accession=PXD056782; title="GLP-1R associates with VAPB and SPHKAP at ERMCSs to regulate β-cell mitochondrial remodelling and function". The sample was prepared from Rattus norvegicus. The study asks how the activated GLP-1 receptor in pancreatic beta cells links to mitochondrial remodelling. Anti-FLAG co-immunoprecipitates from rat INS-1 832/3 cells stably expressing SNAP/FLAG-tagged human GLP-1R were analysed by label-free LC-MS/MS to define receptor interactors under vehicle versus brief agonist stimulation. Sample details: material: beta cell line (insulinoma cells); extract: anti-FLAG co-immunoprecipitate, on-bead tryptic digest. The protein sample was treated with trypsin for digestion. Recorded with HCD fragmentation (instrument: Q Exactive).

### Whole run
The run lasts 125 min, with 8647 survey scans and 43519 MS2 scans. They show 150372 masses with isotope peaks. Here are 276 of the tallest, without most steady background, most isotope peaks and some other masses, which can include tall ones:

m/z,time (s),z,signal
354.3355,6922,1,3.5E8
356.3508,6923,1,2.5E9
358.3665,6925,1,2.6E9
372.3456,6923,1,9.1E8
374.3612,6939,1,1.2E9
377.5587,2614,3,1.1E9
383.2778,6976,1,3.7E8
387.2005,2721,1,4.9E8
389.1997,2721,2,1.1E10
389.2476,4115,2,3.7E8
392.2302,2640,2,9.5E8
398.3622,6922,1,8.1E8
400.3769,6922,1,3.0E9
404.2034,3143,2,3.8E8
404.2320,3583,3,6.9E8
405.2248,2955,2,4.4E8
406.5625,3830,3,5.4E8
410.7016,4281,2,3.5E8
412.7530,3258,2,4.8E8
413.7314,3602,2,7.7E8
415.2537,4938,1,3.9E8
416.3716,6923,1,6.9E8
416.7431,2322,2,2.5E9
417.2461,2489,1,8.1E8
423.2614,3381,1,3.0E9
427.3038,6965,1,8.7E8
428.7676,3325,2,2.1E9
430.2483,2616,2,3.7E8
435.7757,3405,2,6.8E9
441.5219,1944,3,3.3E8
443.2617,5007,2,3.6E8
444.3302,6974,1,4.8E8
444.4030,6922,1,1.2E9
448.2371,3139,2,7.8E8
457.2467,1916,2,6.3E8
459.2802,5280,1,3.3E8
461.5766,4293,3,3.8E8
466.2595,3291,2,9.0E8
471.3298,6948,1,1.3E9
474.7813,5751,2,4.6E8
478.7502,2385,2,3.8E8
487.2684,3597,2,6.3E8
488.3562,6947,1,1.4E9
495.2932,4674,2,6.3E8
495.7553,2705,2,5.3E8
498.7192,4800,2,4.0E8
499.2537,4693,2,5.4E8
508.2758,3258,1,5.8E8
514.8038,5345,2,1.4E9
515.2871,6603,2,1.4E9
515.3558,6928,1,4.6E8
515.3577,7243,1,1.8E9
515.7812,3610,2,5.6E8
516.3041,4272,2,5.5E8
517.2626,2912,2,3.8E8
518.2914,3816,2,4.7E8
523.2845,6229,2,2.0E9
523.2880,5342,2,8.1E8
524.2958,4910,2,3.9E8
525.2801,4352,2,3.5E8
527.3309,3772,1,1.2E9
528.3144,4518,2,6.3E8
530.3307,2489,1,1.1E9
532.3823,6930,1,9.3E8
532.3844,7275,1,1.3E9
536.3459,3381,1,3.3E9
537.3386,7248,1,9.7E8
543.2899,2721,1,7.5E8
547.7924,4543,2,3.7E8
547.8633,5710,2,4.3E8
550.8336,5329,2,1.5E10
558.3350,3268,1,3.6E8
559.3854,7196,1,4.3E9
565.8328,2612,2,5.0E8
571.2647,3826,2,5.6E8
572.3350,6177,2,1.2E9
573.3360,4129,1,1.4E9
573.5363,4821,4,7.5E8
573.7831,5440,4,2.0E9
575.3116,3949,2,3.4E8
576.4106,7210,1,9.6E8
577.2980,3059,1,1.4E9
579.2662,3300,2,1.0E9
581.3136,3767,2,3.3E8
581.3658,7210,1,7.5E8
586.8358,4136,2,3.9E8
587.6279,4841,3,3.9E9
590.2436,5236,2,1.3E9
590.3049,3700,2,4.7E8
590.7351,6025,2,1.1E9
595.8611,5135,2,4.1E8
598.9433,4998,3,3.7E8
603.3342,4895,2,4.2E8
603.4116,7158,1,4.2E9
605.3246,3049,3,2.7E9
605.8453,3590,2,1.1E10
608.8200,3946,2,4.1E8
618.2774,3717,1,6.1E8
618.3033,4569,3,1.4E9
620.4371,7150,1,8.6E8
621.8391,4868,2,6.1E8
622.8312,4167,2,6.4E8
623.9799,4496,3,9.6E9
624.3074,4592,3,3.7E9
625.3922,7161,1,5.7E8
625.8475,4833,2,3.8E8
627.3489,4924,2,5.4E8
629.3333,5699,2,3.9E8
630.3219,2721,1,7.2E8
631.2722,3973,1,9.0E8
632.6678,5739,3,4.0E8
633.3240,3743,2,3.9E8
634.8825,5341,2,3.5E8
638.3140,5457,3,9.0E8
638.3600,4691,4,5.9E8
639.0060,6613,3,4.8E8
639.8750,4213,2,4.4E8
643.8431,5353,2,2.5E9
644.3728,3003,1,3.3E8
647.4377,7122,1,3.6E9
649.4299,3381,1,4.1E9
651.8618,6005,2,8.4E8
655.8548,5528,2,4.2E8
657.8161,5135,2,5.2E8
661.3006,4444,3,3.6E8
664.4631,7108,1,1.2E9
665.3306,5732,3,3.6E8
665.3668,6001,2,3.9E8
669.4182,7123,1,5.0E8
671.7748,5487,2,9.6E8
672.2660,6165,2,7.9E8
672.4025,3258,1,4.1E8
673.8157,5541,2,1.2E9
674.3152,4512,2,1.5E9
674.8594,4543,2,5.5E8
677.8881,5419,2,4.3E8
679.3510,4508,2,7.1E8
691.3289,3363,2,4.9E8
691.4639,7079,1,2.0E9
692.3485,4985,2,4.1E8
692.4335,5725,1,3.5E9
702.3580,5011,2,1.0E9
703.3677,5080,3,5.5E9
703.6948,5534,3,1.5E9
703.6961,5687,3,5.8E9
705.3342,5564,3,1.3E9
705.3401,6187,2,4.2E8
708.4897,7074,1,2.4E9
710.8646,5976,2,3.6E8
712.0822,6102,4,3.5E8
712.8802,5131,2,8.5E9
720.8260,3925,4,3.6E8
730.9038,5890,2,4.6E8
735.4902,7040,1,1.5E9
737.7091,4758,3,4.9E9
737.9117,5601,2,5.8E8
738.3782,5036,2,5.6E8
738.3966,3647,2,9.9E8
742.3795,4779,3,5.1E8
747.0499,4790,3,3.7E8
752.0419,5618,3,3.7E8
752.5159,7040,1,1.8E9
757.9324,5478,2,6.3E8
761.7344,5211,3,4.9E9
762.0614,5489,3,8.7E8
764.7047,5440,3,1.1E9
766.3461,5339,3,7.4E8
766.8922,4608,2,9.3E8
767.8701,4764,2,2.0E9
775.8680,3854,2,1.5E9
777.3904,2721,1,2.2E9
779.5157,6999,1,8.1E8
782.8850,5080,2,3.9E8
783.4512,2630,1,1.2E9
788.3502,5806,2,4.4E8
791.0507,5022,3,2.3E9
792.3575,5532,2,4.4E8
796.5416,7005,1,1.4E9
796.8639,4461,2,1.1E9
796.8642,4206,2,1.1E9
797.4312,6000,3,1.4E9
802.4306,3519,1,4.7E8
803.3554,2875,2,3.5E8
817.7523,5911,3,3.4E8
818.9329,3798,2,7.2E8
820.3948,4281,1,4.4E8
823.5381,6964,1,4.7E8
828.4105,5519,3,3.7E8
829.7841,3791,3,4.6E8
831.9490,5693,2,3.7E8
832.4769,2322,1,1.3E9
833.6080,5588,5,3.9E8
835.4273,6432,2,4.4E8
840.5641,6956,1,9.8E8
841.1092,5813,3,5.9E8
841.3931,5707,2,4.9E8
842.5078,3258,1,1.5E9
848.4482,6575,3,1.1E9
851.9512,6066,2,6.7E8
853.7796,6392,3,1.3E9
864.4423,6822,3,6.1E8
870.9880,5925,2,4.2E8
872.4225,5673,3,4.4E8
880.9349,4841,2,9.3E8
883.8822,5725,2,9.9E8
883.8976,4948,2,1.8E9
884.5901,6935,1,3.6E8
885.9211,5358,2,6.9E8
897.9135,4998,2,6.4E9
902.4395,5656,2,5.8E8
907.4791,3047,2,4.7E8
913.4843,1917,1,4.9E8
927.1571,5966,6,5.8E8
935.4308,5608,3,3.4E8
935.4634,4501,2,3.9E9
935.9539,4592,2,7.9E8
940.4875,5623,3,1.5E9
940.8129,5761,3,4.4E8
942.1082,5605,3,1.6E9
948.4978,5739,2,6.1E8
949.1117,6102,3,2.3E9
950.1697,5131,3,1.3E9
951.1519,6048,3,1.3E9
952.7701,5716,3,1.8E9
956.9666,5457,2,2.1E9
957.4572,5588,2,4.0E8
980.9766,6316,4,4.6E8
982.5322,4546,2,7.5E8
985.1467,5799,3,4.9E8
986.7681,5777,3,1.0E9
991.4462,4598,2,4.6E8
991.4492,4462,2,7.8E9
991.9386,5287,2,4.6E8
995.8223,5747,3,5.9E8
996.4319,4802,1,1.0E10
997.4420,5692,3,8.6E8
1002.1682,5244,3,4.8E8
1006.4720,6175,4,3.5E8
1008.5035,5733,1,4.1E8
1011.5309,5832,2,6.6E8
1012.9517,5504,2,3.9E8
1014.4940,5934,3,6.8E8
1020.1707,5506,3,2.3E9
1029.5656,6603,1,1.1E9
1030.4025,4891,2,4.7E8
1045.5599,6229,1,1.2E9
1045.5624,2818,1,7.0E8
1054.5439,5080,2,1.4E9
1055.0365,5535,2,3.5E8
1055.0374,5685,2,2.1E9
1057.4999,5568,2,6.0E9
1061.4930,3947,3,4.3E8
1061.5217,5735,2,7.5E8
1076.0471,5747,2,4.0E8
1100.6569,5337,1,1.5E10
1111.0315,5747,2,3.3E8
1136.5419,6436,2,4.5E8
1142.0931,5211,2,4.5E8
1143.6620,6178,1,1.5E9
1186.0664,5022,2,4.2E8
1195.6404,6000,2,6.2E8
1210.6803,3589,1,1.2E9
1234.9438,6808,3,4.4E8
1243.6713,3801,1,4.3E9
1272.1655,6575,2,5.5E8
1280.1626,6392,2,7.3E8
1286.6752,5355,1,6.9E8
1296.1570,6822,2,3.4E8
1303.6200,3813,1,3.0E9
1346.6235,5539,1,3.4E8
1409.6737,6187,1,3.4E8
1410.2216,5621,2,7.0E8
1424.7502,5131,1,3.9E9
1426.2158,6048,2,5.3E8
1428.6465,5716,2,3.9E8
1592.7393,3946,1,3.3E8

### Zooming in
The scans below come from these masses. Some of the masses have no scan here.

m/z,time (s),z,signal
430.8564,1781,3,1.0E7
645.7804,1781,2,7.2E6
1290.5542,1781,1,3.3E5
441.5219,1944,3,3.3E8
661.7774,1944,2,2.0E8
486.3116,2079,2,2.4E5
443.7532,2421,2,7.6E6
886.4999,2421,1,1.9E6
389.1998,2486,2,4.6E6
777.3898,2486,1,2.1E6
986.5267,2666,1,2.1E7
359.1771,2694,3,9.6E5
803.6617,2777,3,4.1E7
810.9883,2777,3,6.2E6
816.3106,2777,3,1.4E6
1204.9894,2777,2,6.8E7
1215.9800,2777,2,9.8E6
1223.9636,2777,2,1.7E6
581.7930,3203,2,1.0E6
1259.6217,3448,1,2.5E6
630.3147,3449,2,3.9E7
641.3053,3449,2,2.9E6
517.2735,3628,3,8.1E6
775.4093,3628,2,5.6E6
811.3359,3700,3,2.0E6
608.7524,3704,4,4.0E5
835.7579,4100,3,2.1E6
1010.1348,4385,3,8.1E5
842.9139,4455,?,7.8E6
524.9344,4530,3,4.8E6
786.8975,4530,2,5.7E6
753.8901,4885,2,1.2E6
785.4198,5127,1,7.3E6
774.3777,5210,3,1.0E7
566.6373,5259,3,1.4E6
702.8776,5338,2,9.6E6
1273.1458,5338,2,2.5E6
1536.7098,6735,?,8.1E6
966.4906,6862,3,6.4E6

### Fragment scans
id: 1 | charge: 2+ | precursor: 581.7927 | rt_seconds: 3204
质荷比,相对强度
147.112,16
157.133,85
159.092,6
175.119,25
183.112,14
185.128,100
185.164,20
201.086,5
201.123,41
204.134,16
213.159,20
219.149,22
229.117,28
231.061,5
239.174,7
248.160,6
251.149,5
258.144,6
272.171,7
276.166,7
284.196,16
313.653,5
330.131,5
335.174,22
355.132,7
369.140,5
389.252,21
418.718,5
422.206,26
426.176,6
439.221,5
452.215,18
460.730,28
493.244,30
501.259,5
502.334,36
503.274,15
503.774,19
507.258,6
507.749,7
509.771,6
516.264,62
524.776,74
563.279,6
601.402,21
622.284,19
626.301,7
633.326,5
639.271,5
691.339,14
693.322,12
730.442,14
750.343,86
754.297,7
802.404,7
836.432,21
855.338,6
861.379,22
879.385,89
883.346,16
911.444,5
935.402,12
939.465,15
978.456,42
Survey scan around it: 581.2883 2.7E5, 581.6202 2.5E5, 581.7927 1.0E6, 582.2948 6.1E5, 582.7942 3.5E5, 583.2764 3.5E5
Proposed sequence: ALVEGAEASMGK (high)
Labelled peaks:
y(1) 147.112
a(2) 157.133
b(2) 185.128
internal LV-CO 185.164
internal AE 201.086
internal VE-CO 201.123
y(2) 204.134
internal LV 213.159
internal VE 229.117
b(3) 284.196
y(3) 335.174
y(4) 422.206
y(5) 493.244
y(6) 622.284
y(7) 693.322
y(8) 750.343
y(9)-H2O 861.379
y(9) 879.385
y(10) 978.456

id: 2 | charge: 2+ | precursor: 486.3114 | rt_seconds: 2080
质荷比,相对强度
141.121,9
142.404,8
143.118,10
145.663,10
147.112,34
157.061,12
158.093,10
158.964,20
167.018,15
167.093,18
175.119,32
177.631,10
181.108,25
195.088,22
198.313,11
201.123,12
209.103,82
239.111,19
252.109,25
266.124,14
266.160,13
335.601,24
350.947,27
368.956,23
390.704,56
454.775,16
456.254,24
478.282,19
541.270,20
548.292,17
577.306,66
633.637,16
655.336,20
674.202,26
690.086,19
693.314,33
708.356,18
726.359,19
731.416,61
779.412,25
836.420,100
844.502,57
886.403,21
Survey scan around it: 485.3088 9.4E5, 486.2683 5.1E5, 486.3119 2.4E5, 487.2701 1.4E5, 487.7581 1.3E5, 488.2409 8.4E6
Proposed sequence: no confident match

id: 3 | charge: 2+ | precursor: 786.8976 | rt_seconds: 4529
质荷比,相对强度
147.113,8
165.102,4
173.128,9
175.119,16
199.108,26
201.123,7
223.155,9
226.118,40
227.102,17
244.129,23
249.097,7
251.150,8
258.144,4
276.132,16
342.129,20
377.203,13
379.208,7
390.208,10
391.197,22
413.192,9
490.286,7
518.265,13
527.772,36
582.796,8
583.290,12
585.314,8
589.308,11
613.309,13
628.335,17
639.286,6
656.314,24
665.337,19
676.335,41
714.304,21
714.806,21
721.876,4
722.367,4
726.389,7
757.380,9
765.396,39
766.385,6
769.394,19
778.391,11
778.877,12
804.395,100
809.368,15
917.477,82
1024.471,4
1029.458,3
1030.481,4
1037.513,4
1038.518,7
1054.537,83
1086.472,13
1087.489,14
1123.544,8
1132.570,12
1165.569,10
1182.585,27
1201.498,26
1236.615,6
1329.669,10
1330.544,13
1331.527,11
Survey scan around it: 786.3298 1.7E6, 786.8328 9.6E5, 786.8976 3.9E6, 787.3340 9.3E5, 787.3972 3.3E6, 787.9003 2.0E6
Proposed sequence: (carb)-SIFQHIQSAQSQR (fairly high)
Labelled peaks:
y(1) 175.119
internal HI-CO 223.155
b(2)-H2O 226.118
b(2) 244.129
internal HI 251.150
internal FQ 276.132
internal QHI 379.208
y(3) 390.208
b(3) 391.197
internal FQH 413.192
y(4) 518.265
y(9)^2 527.772
y(10)-H2O^2 582.796
b(10)-H2O^2 583.290
y(5) 589.308
b(5)-NH3 639.286
b(5) 656.314
y(11)^2 665.337
y(6) 676.335
y(12)^2 721.876
b(6) 769.394
y(7) 804.395
y(8) 917.477
b(9)-H2O 1037.513
y(9) 1054.537
b(10)-H2O 1165.569
y(10) 1182.585
y(11) 1329.669

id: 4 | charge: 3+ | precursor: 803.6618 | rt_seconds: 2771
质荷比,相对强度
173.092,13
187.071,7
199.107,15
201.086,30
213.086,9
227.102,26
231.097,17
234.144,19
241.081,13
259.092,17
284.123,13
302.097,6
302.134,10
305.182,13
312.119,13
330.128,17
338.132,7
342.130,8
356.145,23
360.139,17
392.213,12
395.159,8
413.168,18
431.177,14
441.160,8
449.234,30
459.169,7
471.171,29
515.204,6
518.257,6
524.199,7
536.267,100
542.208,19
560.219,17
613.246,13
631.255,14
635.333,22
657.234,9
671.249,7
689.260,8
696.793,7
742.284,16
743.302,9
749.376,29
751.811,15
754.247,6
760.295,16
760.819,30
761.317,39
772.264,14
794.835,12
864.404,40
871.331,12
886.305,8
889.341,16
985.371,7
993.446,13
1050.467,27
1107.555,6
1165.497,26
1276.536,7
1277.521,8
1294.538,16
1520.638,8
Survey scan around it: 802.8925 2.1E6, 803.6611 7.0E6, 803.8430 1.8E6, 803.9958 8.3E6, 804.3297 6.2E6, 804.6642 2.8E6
Proposed sequence: AETEEAEEPEEDGEDNVSGSASK (high)
Labelled peaks:
a(2) 173.092
internal GE 187.071
internal EP-CO 199.107
b(2) 201.086
internal ET-H2O 213.086
internal EP 227.102
internal ET 231.097
y(2) 234.144
internal EE-H2O 241.081
internal EE 259.092
b(3)-H2O 284.123
internal EDG 302.097
b(3) 302.134
y(3) 305.182
internal EEA-H2O 312.119
internal EEA 330.128
internal EEP-H2O 338.132
internal ETE-H2O 342.130
internal EEP 356.145
internal ETE 360.139
y(4) 392.213
b(4)-H2O 413.168
b(4) 431.177
y(5) 449.234
internal EEAE 459.169
internal PEED 471.171
y(6)-H2O 518.257
y(6) 536.267
b(5)-H2O 542.208
b(5) 560.219
b(6)-H2O 613.246
b(6) 631.255
y(7) 635.333
internal PEEDGE 657.234
b(7)-H2O 742.284
y(8) 749.376
y(15)-H2O^2 751.811
b(7) 760.295
y(15)^2 760.819
y(15)^2 isotope 761.317
y(9) 864.404
b(8)-H2O 871.331
b(8) 889.341
y(10) 993.446
y(11) 1050.467
y(12) 1165.497
y(13)-H2O 1276.536
y(13)-NH3 1277.521
y(13) 1294.538
y(15) 1520.638

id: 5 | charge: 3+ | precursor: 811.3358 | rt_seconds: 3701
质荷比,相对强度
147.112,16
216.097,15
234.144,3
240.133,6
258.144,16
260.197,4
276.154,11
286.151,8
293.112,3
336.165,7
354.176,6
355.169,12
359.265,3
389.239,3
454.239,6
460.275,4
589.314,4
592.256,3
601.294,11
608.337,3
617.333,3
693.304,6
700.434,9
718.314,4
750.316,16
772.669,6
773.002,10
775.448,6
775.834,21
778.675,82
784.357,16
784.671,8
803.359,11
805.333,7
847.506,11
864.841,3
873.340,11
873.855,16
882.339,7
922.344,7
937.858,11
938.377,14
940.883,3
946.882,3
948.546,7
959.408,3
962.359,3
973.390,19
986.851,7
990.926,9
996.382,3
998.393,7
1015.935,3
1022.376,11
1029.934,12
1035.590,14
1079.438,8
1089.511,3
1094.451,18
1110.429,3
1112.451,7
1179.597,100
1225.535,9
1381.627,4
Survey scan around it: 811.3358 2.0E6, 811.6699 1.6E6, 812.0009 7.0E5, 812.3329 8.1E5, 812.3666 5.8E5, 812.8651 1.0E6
Proposed sequence: RES(ph)VASGDDRAEEDMDEALEK (fairly high)
Labelled peaks:
y(1) 147.112
internal ASG 216.097
y(2)-H2O 258.144
y(2) 276.154
b(2) 286.151
b(3)-H3PO4 355.169
y(3) 389.239
b(4)-H3PO4 454.239
y(4) 460.275
y(5) 589.314
y(12)^2 718.314
b(14)-H3PO4^2 750.316
y(13)^2 775.834
p-H3PO4^3 778.675
b(8)-H3PO4 784.357
p-H2O^3 805.333
b(15)^2 864.841
b(16)-H3PO4^2 873.340
b(8) 882.339
b(16)^2 922.344
y(17)^2 940.883
b(18)-H3PO4^2 973.390
b(17)^2 986.851
b(18)^2 1022.376
b(19)-H3PO4^2 1029.934
y(9) 1079.438
b(20)-H3PO4^2 1094.451

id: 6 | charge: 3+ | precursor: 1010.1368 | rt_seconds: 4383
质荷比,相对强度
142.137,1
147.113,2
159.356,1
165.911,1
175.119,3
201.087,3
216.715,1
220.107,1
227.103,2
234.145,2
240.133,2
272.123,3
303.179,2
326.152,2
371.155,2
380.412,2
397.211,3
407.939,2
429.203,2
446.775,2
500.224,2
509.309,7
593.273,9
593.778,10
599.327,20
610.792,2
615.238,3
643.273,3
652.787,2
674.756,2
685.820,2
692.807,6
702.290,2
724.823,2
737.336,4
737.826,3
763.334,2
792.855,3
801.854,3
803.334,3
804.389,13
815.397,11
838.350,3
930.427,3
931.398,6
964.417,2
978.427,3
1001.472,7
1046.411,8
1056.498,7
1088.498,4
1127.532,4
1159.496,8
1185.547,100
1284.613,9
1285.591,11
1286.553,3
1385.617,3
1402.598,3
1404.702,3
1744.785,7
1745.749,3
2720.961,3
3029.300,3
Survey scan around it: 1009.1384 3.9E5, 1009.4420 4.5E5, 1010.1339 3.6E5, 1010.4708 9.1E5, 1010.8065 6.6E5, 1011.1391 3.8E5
Proposed sequence: SHFQSDTQDLGSVAEAAVPSADSEPGAAQR (high)
Labelled peaks:
y(1) 175.119
internal AE 201.087
internal EP 227.103
internal AEA 272.123
y(2) 303.179
internal PSAD 371.155
b(4) 500.224
y(12)^2 593.273
y(12)^2 isotope 593.778
y(6) 599.327
b(12)-H2O^2 643.273
b(13)-H2O^2 692.807
b(6) 702.290
b(14)^2 737.336
b(15)-H2O^2 792.855
b(15)^2 801.854
b(7) 803.334
y(8) 815.397
y(9) 930.427
b(8) 931.398
y(10) 1001.472
b(9) 1046.411
y(11) 1088.498
b(10) 1159.496
y(12) 1185.547
y(13) 1284.613
b(12)-NH3 1286.553
b(13)-NH3 1385.617
b(13) 1402.598
b(17) 1744.785

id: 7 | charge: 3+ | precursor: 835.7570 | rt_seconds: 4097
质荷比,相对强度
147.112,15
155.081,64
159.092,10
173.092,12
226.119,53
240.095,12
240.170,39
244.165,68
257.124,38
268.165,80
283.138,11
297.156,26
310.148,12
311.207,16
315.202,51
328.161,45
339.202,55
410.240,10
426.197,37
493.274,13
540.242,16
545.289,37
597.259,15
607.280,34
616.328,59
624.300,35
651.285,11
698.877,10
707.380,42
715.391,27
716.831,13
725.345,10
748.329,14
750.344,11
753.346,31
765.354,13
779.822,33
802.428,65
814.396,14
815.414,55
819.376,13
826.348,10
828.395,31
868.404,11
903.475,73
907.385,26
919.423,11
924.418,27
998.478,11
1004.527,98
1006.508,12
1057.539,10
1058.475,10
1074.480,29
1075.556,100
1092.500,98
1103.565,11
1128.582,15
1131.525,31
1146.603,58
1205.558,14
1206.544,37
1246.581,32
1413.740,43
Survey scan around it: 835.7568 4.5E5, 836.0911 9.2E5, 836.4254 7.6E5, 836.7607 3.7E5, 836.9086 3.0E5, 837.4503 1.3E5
Proposed sequence: QGAAPQAENGPAPGLAATTSVATEAPK (high)
Labelled peaks:
y(1) 147.112
internal GP 155.081
internal AT 173.092
internal PQ 226.119
b(3)-NH3 240.095
y(2) 244.165
b(3) 257.124
internal PGL 268.165
internal APQ 297.156
b(4)-H2O 310.148
y(3) 315.202
b(4) 328.161
internal APGL 339.202
internal PGLAA 410.240
internal PQAE 426.197
internal PQAEN 540.242
y(5) 545.289
internal PQAENG 597.259
b(7)-NH3 607.280
y(6) 616.328
b(7) 624.300
y(15)-NH3^2 698.877
y(15)^2 707.380
y(7) 715.391
b(8) 753.346
y(8) 802.428
y(9) 903.475
b(10)-NH3 907.385
b(10) 924.418
y(10) 1004.527
y(11)-H2O 1057.539
b(12)-H2O 1074.480
y(11) 1075.556
b(12) 1092.500
y(12)-H2O 1128.582
y(12) 1146.603
b(14) 1246.581
y(15) 1413.740

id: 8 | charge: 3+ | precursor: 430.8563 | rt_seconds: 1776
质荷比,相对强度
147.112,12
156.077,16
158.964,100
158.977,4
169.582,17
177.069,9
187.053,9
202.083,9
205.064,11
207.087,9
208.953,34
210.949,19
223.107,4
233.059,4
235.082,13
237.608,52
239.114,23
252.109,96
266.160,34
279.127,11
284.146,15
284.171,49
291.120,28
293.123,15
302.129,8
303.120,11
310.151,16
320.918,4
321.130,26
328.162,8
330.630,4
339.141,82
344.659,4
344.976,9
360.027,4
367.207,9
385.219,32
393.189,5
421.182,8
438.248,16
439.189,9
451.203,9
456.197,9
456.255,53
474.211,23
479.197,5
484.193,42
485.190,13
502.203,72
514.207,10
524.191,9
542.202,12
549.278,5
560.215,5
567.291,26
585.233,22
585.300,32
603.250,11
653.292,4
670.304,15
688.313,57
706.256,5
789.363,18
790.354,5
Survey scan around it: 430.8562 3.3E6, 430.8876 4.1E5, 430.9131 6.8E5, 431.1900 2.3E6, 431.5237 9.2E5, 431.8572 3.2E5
Proposed sequence: HNSYTCEATHK (high)
Labelled peaks:
y(1) 147.112
internal TC-CO 177.069
internal TC-H2O 187.053
internal NS 202.083
internal TC 205.064
internal CE 233.059
b(2)-NH3 235.082
internal TH 239.114
b(2) 252.109
y(2)-H2O 266.160
y(5)-H2O^2 284.146
y(2) 284.171
b(5)-H2O^2 293.123
b(5)^2 302.129
internal ATH 310.151
b(3)-H2O 321.130
b(3) 339.141
y(6)^2 344.659
y(3)-H2O 367.207
y(3) 385.219
y(4)-H2O 438.248
y(4) 456.255
a(4) 474.211
b(4)-H2O 484.193
b(4) 502.203
y(5)-H2O 567.291
y(5) 585.300
b(5) 603.250
y(6)-H2O 670.304
y(6) 688.313
b(6) 706.256
y(7) 789.363

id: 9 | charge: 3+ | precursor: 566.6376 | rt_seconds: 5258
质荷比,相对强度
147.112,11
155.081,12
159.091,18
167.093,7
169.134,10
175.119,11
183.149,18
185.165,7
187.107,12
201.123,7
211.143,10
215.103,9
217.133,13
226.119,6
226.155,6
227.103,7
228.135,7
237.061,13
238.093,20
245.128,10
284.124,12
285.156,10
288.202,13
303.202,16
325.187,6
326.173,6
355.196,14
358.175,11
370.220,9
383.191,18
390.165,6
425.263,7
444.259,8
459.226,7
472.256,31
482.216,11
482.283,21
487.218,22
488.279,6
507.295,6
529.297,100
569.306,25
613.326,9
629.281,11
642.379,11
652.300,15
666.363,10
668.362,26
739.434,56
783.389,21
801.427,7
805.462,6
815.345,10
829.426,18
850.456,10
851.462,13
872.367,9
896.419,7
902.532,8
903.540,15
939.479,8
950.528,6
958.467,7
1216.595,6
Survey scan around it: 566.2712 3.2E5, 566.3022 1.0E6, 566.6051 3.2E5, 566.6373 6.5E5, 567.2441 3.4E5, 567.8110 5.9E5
Proposed sequence: GPVFAPPYEPLPEGVK at M+1 (high)
Labelled peaks:
y(1) 147.112
b(2) 155.081
a(3) 226.155
internal PEG 284.124
y(3) 303.202
internal PPY 358.175
y(7)^2 370.220
internal PEGV 383.191
internal PYE 390.165
a(5) 444.259
b(5) 472.256
internal PPYE 487.218
y(5) 529.297
b(6) 569.306
y(11)^2 613.326
y(6) 642.379
b(7) 666.363
y(7) 739.434
a(8) 801.427
b(8) 829.426
b(9) 958.467

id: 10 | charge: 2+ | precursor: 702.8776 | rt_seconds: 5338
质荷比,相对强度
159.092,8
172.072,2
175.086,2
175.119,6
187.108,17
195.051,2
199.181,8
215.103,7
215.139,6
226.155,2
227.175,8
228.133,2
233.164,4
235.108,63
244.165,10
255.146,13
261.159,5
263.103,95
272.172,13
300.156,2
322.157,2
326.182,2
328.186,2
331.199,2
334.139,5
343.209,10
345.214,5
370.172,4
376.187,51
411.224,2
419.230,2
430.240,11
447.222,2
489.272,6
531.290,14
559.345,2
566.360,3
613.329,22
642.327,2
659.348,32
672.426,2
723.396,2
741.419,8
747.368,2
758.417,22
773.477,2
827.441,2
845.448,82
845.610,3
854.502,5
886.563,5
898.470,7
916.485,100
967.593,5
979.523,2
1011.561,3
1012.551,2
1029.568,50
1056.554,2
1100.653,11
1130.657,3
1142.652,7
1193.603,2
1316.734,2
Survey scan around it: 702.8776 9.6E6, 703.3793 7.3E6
Proposed sequence: DFLLASVQTSAPR (high)
Labelled peaks:
y(1) 175.119
internal SV 187.108
internal LL-CO 199.181
internal LL 227.175
internal VQ 228.133
internal FL-CO 233.164
a(2) 235.108
y(2)-NH3 255.146
internal FL 261.159
b(2) 263.103
y(2) 272.172
y(3)-NH3 326.182
y(3) 343.209
b(3) 376.187
y(4) 430.240
b(4) 489.272
y(5) 531.290
y(6)-NH3 642.327
y(6) 659.348
y(7) 758.417
y(8)-H2O 827.441
y(8) 845.448
y(9)-H2O 898.470
y(9) 916.485
y(10)-H2O 1011.561
y(10)-NH3 1012.551
y(10) 1029.568
y(11) 1142.652

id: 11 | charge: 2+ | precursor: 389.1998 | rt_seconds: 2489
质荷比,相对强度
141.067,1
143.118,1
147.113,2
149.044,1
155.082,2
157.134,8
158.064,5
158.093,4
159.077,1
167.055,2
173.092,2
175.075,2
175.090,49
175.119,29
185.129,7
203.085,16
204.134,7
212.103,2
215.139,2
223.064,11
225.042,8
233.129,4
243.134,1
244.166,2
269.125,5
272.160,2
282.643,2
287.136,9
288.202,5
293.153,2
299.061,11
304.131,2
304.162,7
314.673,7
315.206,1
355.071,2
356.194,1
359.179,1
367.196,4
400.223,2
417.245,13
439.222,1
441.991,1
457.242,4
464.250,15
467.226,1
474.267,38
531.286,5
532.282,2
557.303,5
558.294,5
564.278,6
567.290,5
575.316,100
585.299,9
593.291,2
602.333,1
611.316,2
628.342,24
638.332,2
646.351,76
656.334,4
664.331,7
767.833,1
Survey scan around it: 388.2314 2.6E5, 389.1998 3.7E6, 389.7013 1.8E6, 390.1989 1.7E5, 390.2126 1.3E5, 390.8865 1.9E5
Proposed sequence: MATGLER (high)
Labelled peaks:
internal TG-H2O 141.067
internal AT-H2O 155.082
y(1)-NH3 158.093
internal TG 159.077
internal AT 173.092
a(2) 175.090
y(1) 175.119
b(2) 203.085
internal LE-CO 215.139
internal LE 243.134
internal TGL 272.160
y(2)-NH3 287.136
b(3) 304.131
y(2) 304.162
y(6)-H2O^2 314.673
y(3)-NH3 400.223
y(3) 417.245
y(4)-NH3 457.242
y(4) 474.267
y(5)-H2O 557.303
y(5)-NH3 558.294
y(5) 575.316
y(6)-H2O 628.342
y(6) 646.351

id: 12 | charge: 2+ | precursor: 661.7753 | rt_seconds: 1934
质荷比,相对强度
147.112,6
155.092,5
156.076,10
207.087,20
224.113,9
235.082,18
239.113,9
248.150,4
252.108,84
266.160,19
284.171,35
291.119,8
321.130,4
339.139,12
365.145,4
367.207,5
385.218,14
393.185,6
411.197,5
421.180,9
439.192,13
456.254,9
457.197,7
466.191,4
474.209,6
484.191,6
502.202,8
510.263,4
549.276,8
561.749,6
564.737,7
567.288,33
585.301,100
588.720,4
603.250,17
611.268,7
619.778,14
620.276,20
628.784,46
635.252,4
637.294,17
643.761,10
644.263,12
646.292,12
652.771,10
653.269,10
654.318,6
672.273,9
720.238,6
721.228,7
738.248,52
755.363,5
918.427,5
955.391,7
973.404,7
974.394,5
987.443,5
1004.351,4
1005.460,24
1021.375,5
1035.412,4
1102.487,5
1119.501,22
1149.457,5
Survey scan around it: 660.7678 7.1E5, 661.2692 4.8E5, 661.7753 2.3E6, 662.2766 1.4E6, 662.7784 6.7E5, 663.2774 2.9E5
Relative to scan 8, this peptide measures about 31.99 Da heavier. Shared peaks include that scan's b(3), b(4), b(5), y(1), y(2), y(3), y(4) and y(5). Shifted by that mass: that scan's b(6) to 738.248.
Proposed sequence: HNSYTC(diox)EATHK (fairly high)
Labelled peaks:
y(1) 147.112
a(2) 224.113
b(2)-NH3 235.082
internal TH 239.113
b(2) 252.108
y(2)-H2O 266.160
y(2) 284.171
b(3)-H2O 321.130
b(3) 339.139
internal NSY 365.145
y(3)-H2O 367.207
y(3) 385.218
internal EATH 439.192
y(4) 456.254
internal NSYT 466.191
a(4) 474.209
b(4)-H2O 484.191
b(4) 502.202
y(5)-H2O 567.288
y(5) 585.301
b(10)^2 588.720
b(5) 603.250
p-H2O^2 652.771
p-H2O^2 isotope 653.269
b(6)-H2O 720.238
b(6)-NH3 721.228
b(6) 738.248

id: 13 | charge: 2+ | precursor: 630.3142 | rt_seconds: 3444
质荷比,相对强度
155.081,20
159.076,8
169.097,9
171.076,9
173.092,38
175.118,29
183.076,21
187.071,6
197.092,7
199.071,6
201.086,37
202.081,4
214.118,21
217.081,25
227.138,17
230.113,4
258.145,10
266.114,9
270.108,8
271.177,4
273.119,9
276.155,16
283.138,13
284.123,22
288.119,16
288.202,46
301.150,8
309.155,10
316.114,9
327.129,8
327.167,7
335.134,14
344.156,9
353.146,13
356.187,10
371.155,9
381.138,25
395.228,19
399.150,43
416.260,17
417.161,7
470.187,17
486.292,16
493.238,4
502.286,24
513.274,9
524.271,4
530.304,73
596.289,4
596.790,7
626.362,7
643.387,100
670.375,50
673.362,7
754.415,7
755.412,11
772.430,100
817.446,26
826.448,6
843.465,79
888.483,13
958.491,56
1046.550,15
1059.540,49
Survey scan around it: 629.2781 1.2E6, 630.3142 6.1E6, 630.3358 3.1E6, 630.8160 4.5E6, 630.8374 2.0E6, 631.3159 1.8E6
Proposed sequence: EATDAELNQLR (high)
Labelled peaks:
internal DA-CO 159.076
a(2) 173.092
y(1) 175.118
b(2)-H2O 183.076
internal DA 187.071
internal TD-H2O 199.071
b(2) 201.086
internal TD 217.081
internal ATD-H2O 270.108
y(2)-NH3 271.177
b(3)-H2O 284.123
internal ATD 288.119
y(2) 288.202
internal DAE 316.114
b(4)-H2O 399.150
y(3) 416.260
b(4) 417.161
b(5)-H2O 470.187
y(4)-NH3 513.274
y(4) 530.304
y(5)-NH3 626.362
y(5) 643.387
y(6)-H2O 754.415
y(6) 772.430
y(7)-NH3 826.448
y(7) 843.465
y(8) 958.491
y(9) 1059.540

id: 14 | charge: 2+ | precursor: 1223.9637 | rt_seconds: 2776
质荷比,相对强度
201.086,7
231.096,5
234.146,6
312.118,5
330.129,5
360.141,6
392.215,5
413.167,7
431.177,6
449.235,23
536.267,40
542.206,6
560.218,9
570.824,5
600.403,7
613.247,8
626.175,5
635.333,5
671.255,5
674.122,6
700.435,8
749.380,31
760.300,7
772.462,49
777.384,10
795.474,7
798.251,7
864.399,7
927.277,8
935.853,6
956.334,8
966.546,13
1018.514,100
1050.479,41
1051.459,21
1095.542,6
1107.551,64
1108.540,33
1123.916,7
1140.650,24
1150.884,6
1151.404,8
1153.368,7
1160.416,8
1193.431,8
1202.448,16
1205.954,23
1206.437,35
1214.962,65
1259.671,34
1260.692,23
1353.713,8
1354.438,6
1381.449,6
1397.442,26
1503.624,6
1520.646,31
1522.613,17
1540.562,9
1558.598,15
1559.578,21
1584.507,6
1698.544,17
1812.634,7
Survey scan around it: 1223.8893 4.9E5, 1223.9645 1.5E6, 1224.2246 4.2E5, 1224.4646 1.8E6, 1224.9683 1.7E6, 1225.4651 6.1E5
Compared with scan 4, this peptide measures about 37.95 Da heavier. Shared peaks include that scan's y(4), y(5), y(6), y(7), y(8), y(9), y(11) and y(15). Shifted by that mass: that scan's b(7) to 798.251, b(8) to 927.277.
Proposed sequence: AETEEAEEPEEDGEDNVSGSASK + a calcium ion in place of two protons (+37.947 Da) (site open) (fairly high)
Labelled peaks:
b(2) 201.086
y(2) 234.146
internal EEA-H2O 312.118
internal EEA 330.129
internal ETE 360.141
y(4) 392.215
b(4)-H2O 413.167
b(4) 431.177
y(5) 449.235
y(6) 536.267
b(5)-H2O 542.206
b(5) 560.218
b(6)-H2O 613.247
y(7) 635.333
y(8) 749.380
b(7) 798.251
y(9) 864.399
b(8) 927.277
y(18)-NH3^2 935.853
y(11) 1050.479
y(21)^2 1123.916
b(10) 1153.368
p-H2O^2 1214.962
b(12) 1397.442
y(15)-NH3 1503.624
y(15) 1520.646
b(15) 1698.544

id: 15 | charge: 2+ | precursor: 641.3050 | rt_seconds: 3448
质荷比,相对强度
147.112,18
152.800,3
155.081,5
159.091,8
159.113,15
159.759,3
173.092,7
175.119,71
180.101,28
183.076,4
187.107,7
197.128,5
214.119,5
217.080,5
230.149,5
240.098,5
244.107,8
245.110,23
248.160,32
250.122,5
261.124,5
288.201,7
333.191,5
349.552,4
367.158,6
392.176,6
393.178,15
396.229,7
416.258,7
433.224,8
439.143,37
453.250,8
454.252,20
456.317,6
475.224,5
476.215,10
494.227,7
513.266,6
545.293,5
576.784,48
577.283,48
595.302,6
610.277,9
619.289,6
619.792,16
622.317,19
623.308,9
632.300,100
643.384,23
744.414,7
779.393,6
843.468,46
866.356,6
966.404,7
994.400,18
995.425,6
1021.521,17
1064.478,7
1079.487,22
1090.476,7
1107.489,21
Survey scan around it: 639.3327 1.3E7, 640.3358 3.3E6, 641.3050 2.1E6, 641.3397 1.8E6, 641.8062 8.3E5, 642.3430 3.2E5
Relative to scan 13, the neutral mass is about 21.98 Da heavier. The peaks in common include that scan's y(1), y(2), y(3), y(5) and y(7). Moved by the same mass: scan 13's b(4) to 439.143.
Proposed sequence: EATDAELNQLR with a sodium ion in place of a proton (+21.982 Da) (unlocalised) (fairly high)
Labelled peaks:
y(1) 175.119
y(2) 288.201
y(3) 416.258
b(4) 439.143
p-H2O^2 632.300
y(5) 643.384
y(7) 843.468
b(8) 866.356
a(9) 966.404
b(9) 994.400
a(10) 1079.487
b(10)-NH3 1090.476
b(10) 1107.489

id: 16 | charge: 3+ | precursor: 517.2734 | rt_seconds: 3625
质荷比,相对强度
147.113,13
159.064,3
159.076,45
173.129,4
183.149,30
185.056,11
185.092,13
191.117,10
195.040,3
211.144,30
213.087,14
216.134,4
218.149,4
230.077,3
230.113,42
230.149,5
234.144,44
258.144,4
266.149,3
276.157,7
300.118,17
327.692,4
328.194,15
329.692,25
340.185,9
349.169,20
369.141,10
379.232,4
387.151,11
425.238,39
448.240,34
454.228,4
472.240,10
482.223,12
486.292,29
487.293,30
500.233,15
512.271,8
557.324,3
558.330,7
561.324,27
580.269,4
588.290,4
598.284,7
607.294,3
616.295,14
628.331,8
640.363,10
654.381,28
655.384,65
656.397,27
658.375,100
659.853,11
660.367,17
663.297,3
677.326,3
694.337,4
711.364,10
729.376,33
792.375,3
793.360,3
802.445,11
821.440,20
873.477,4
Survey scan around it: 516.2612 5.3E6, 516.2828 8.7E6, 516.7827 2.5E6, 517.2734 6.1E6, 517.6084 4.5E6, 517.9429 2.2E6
Proposed sequence: TKPDSSLYPLVDSK (high)
Labelled peaks:
y(1) 147.113
y(2)-H2O 216.134
b(2) 230.149
y(2) 234.144
internal PDS 300.118
y(6)^2 329.692
y(3) 349.169
internal PDSS 387.151
internal PLVD 425.238
y(4) 448.240
internal LYPL 487.293
internal PDSSL 500.233
internal PLVDS 512.271
y(5) 561.324
b(6)-H2O 598.284
b(6) 616.295
y(6)-H2O 640.363
y(6) 658.375
internal PDSSLY 663.297
b(7)-H2O 711.364
b(7) 729.376
y(7) 821.440

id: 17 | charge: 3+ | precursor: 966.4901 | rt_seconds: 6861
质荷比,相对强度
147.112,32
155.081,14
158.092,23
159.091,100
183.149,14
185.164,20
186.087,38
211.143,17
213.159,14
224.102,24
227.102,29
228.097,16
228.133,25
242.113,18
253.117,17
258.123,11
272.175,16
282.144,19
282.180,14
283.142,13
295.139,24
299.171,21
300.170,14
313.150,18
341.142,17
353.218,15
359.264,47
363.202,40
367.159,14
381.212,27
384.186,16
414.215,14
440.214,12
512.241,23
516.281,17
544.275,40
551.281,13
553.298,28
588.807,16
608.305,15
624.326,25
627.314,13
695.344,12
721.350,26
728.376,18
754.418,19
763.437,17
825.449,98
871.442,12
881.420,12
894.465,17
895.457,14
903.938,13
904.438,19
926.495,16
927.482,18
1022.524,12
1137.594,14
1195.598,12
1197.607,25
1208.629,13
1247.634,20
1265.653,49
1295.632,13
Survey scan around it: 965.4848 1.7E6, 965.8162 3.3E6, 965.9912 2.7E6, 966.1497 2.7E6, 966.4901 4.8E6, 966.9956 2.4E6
Proposed sequence: RNYGTLSLALENLQWTNRFHQTSF at M+1 (very low); or WPDLHSHHELKAIENCEYAFSLKK at M+2 (very low)
Labelled peaks under the best match:
immonium W 159.091
y(2) 253.117
b(15)-H2O^2 871.442
y(14)^2 904.438

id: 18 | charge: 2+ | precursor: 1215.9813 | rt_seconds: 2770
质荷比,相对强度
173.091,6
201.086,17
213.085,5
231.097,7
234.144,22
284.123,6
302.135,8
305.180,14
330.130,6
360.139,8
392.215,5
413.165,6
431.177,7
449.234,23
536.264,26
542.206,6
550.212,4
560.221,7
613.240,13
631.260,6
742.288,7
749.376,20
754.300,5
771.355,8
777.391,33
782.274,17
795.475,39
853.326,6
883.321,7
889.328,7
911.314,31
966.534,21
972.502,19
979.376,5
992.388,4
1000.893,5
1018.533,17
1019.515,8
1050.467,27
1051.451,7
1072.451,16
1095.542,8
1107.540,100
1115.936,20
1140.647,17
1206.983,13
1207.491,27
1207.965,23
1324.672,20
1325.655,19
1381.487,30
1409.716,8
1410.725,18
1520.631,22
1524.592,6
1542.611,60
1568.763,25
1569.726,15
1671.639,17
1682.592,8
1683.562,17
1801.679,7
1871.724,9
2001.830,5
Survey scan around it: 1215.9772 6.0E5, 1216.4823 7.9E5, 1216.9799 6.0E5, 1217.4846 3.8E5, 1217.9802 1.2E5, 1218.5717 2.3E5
Compared with scan 4, the neutral mass is about 21.98 Da heavier. The peaks in common include that scan's y(2), y(3), y(4), y(5), y(6), y(8), y(11) and y(15). Moved by the same mass: that scan's b(8) to 911.314.
Proposed sequence: AETEEAEEPEEDGEDNVSGSASK with a sodium ion in place of a proton (+21.982 Da); the site is not settled (fairly high)
Labelled peaks:
a(2) 173.091
b(2) 201.086
y(2) 234.144
b(3)-H2O 284.123
b(3) 302.135
y(3) 305.180
internal EEA 330.130
internal ETE 360.139
y(4) 392.215
b(4)-H2O 413.165
b(4) 431.177
y(5) 449.234
y(6) 536.264
b(5)-H2O 542.206
b(5) 560.221
b(6)-H2O 613.240
b(6) 631.260
b(7)-H2O 742.288
y(8) 749.376
a(8) 883.321
b(8) 911.314
y(19)-NH3^2 992.388
y(19)^2 1000.893
y(11) 1050.467
y(21)^2 1115.936
p-H2O^2 1206.983
p-H2O^2 isotope 1207.491
b(12) 1381.487
y(15) 1520.631
y(16) 1671.639
b(15) 1682.592
y(18) 1871.724

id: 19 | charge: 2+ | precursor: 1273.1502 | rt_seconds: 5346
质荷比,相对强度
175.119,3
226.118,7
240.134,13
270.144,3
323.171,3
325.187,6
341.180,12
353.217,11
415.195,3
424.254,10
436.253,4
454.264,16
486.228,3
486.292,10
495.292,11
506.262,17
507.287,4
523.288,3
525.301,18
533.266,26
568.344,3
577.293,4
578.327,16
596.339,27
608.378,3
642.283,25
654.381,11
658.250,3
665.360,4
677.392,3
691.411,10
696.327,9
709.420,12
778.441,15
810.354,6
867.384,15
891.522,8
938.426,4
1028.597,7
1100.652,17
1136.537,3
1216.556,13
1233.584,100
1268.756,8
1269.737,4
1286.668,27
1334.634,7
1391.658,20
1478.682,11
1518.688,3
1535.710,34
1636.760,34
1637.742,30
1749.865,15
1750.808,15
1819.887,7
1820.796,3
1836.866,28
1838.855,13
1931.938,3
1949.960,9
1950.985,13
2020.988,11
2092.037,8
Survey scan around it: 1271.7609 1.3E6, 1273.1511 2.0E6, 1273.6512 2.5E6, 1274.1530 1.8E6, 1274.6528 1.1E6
Proposed sequence: TPAALAALSLTGSGTPPTAGNYPSSSR (high)
Labelled peaks:
y(1) 175.119
internal PAA 240.134
b(3) 270.144
b(4)-H2O 323.171
b(4) 341.180
internal PAAL 353.217
internal PAALA 424.254
b(5)-H2O 436.253
b(5) 454.264
internal PAALAA 495.292
b(6)-H2O 507.287
b(6) 525.301
y(5) 533.266
a(7) 568.344
b(7)-H2O 578.327
b(7) 596.339
b(8)-H2O 691.411
y(6) 696.327
b(8) 709.420
b(9)-H2O 778.441
y(17)-NH3^2 810.354
y(8) 867.384
b(10)-H2O 891.522
y(9) 938.426
y(11) 1136.537
y(12)-NH3 1216.556
y(12) 1233.584
y(13) 1334.634
y(14) 1391.658
y(15) 1478.682
y(16)-NH3 1518.688
y(16) 1535.710
y(17) 1636.760
y(19) 1836.866
y(20)-H2O 1931.938
y(20) 1949.960
y(21) 2020.988
y(22) 2092.037

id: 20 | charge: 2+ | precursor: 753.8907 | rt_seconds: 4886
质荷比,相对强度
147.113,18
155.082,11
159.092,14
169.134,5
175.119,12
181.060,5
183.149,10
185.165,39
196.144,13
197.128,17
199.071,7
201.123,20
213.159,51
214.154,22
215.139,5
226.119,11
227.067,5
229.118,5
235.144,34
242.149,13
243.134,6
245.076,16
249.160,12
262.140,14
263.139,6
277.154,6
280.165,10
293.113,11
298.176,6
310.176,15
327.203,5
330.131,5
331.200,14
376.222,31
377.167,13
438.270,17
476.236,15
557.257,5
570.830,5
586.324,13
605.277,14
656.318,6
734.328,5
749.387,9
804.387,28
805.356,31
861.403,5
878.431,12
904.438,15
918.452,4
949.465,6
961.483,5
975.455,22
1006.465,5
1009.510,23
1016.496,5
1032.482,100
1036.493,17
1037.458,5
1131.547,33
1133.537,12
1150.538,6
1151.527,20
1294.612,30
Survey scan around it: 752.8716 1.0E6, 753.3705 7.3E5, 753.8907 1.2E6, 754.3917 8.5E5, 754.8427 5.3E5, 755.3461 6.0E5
Proposed sequence: VLYVGGLAEEVDDK (high)
Labelled peaks:
y(1) 147.113
a(2) 185.165
internal EV-CO 201.123
b(2) 213.159
internal EV 229.118
internal YV-CO 235.144
internal GLA 242.149
internal LY-CO 249.160
y(2) 262.140
internal YV 263.139
internal LY 277.154
internal VGGL 327.203
internal AEE 330.131
b(3) 376.222
y(3) 377.167
y(4) 476.236
y(5) 605.277
y(7) 805.356
y(9) 975.455
y(10) 1032.482
y(11) 1131.547
y(12) 1294.612

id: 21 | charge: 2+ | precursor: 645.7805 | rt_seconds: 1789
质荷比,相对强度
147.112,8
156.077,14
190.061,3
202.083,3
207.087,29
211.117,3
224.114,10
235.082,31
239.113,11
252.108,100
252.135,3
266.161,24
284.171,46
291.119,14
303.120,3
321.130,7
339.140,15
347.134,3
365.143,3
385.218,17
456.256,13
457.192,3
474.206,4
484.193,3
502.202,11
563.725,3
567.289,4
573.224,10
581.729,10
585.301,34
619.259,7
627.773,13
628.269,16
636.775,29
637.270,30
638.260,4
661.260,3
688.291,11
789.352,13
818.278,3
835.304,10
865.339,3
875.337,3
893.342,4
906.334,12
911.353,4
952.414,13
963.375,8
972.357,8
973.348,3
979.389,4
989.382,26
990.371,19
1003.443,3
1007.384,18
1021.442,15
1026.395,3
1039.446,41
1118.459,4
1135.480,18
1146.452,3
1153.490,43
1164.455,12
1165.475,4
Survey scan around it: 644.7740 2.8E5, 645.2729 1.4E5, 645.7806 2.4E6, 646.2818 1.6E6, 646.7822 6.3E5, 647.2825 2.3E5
Same neutral mass as scan 8, in a different charge state and at about the same time. The peaks in common include that scan's b(3), b(4), y(1), y(2), y(3), y(4), y(5) and y(7).
Proposed sequence: HNSYTCEATHK (high)
Labelled peaks:
y(1) 147.112
internal NS 202.083
internal TH-CO 211.117
a(2) 224.114
b(2)-NH3 235.082
internal TH 239.113
b(2) 252.108
y(2)-H2O 266.161
y(2) 284.171
b(3)-H2O 321.130
b(3) 339.140
internal NSY-H2O 347.134
internal NSY 365.143
y(3) 385.218
y(4) 456.256
a(4) 474.206
b(4)-H2O 484.193
b(4) 502.202
b(10)-H2O^2 563.725
y(5)-H2O 567.289
y(5) 585.301
p-H2O^2 636.775
p-NH3^2 637.270
y(7) 789.352
b(7)-NH3 818.278
b(7) 835.304
b(8) 906.334
y(8) 952.414
a(9) 979.389
b(9)-H2O 989.382
b(9) 1007.384
y(9)-H2O 1021.442
y(9) 1039.446
y(10)-H2O 1135.480
y(10) 1153.490

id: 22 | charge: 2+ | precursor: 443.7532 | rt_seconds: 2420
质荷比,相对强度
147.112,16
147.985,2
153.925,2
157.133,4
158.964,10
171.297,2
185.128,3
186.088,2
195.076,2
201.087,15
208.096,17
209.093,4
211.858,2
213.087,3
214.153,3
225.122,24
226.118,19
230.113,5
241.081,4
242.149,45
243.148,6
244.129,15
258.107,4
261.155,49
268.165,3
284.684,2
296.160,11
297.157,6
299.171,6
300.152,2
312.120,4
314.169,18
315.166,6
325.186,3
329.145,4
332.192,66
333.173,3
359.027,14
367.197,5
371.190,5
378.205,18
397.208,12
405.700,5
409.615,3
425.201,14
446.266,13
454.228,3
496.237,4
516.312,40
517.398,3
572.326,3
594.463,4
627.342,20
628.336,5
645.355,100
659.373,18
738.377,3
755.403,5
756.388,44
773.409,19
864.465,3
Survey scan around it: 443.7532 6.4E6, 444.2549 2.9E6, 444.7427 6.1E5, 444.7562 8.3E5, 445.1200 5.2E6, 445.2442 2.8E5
Proposed sequence: LQEALANK (high)
Labelled peaks:
y(1) 147.112
internal AL-CO 157.133
internal AL 185.128
internal AN 186.088
internal EA 201.087
a(2) 214.153
b(2)-NH3 225.122
internal QE-CO 230.113
b(2) 242.149
y(2)-NH3 244.129
internal QE 258.107
y(2) 261.155
internal EAL-H2O 296.160
internal LAN 299.171
internal EAL 314.169
y(3)-NH3 315.166
internal QEA 329.145
y(3) 332.192
b(3) 371.190
y(7)-H2O^2 378.205
b(4)-NH3 425.201
y(5) 516.312
y(6)-H2O 627.342
y(6) 645.355
y(7)-H2O 755.403
y(7)-NH3 756.388
y(7) 773.409

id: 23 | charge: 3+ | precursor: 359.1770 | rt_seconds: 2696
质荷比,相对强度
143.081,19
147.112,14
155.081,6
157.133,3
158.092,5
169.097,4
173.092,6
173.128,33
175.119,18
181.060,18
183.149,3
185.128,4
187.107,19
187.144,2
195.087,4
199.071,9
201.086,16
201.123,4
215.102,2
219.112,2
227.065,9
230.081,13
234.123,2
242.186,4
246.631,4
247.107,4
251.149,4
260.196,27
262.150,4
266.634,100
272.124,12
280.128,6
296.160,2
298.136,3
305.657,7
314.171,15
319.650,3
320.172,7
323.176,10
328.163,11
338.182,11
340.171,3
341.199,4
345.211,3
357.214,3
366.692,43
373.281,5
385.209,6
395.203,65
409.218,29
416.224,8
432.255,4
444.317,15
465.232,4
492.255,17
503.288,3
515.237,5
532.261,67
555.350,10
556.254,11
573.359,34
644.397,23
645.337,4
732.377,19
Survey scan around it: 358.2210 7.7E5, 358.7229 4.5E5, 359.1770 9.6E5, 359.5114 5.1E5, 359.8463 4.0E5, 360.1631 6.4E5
Proposed sequence: EDVSLHGYR (high)
Labelled peaks:
y(1)-NH3 158.092
internal VS-H2O 169.097
internal SL-CO 173.128
y(1) 175.119
internal VS 187.107
internal HG 195.087
internal SL 201.123
internal DV 215.102
b(2)-H2O 227.065
internal LH 251.149
y(4)^2 266.634
y(2)-H2O 320.172
y(5)^2 323.176
y(2) 338.182
y(6)^2 366.692
y(3) 395.203
y(7)^2 416.224
y(4)-NH3 515.237
y(4) 532.261
y(6) 732.377

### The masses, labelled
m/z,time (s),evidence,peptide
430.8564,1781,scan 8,HNSYTCEATHK
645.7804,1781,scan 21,HNSYTCEATHK
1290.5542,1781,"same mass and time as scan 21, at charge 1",HNSYTCEATHK
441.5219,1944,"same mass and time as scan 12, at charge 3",HNSYTC(diox)EATHK
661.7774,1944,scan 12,HNSYTC(diox)EATHK
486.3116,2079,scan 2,unlabelled
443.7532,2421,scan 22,LQEALANK
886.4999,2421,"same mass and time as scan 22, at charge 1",LQEALANK
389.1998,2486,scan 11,MATGLER
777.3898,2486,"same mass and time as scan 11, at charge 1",MATGLER
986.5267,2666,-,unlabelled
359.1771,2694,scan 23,EDVSLHGYR
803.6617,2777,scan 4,AETEEAEEPEEDGEDNVSGSASK
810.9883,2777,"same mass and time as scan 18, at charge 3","AETEEAEEPEEDGEDNVSGSASK and a sodium ion in place of a proton (+21.982 Da), position not fixed by the fragments"
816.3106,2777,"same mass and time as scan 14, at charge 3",AETEEAEEPEEDGEDNVSGSASK with a calcium ion in place of two protons (+37.947 Da); the site is not settled
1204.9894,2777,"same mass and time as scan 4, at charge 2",AETEEAEEPEEDGEDNVSGSASK
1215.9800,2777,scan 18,"AETEEAEEPEEDGEDNVSGSASK, carrying a sodium ion in place of a proton (+21.982 Da) at an undetermined site"
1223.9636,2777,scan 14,"AETEEAEEPEEDGEDNVSGSASK and a calcium ion in place of two protons (+37.947 Da), position not fixed by the fragments"
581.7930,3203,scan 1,ALVEGAEASMGK
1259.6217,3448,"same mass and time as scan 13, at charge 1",EATDAELNQLR
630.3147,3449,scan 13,EATDAELNQLR
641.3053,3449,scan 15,"EATDAELNQLR and a sodium ion in place of a proton (+21.982 Da), position not fixed by the fragments"
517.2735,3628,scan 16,TKPDSSLYPLVDSK
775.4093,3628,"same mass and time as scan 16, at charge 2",TKPDSSLYPLVDSK
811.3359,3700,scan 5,RES(ph)VASGDDRAEEDMDEALEK
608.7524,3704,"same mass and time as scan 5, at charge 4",RES(ph)VASGDDRAEEDMDEALEK
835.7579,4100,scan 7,QGAAPQAENGPAPGLAATTSVATEAPK
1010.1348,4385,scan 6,SHFQSDTQDLGSVAEAAVPSADSEPGAAQR
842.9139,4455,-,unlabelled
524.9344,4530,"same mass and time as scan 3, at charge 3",(carb)-SIFQHIQSAQSQR
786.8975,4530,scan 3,(carb)-SIFQHIQSAQSQR
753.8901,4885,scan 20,VLYVGGLAEEVDDK
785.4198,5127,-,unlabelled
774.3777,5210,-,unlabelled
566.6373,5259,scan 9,GPVFAPPYEPLPEGVK at M+1
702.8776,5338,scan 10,DFLLASVQTSAPR
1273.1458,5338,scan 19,TPAALAALSLTGSGTPPTAGNYPSSSR
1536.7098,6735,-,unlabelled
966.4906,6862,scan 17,RNYGTLSLALENLQWTNRFHQTSF at M+1 (only a guess)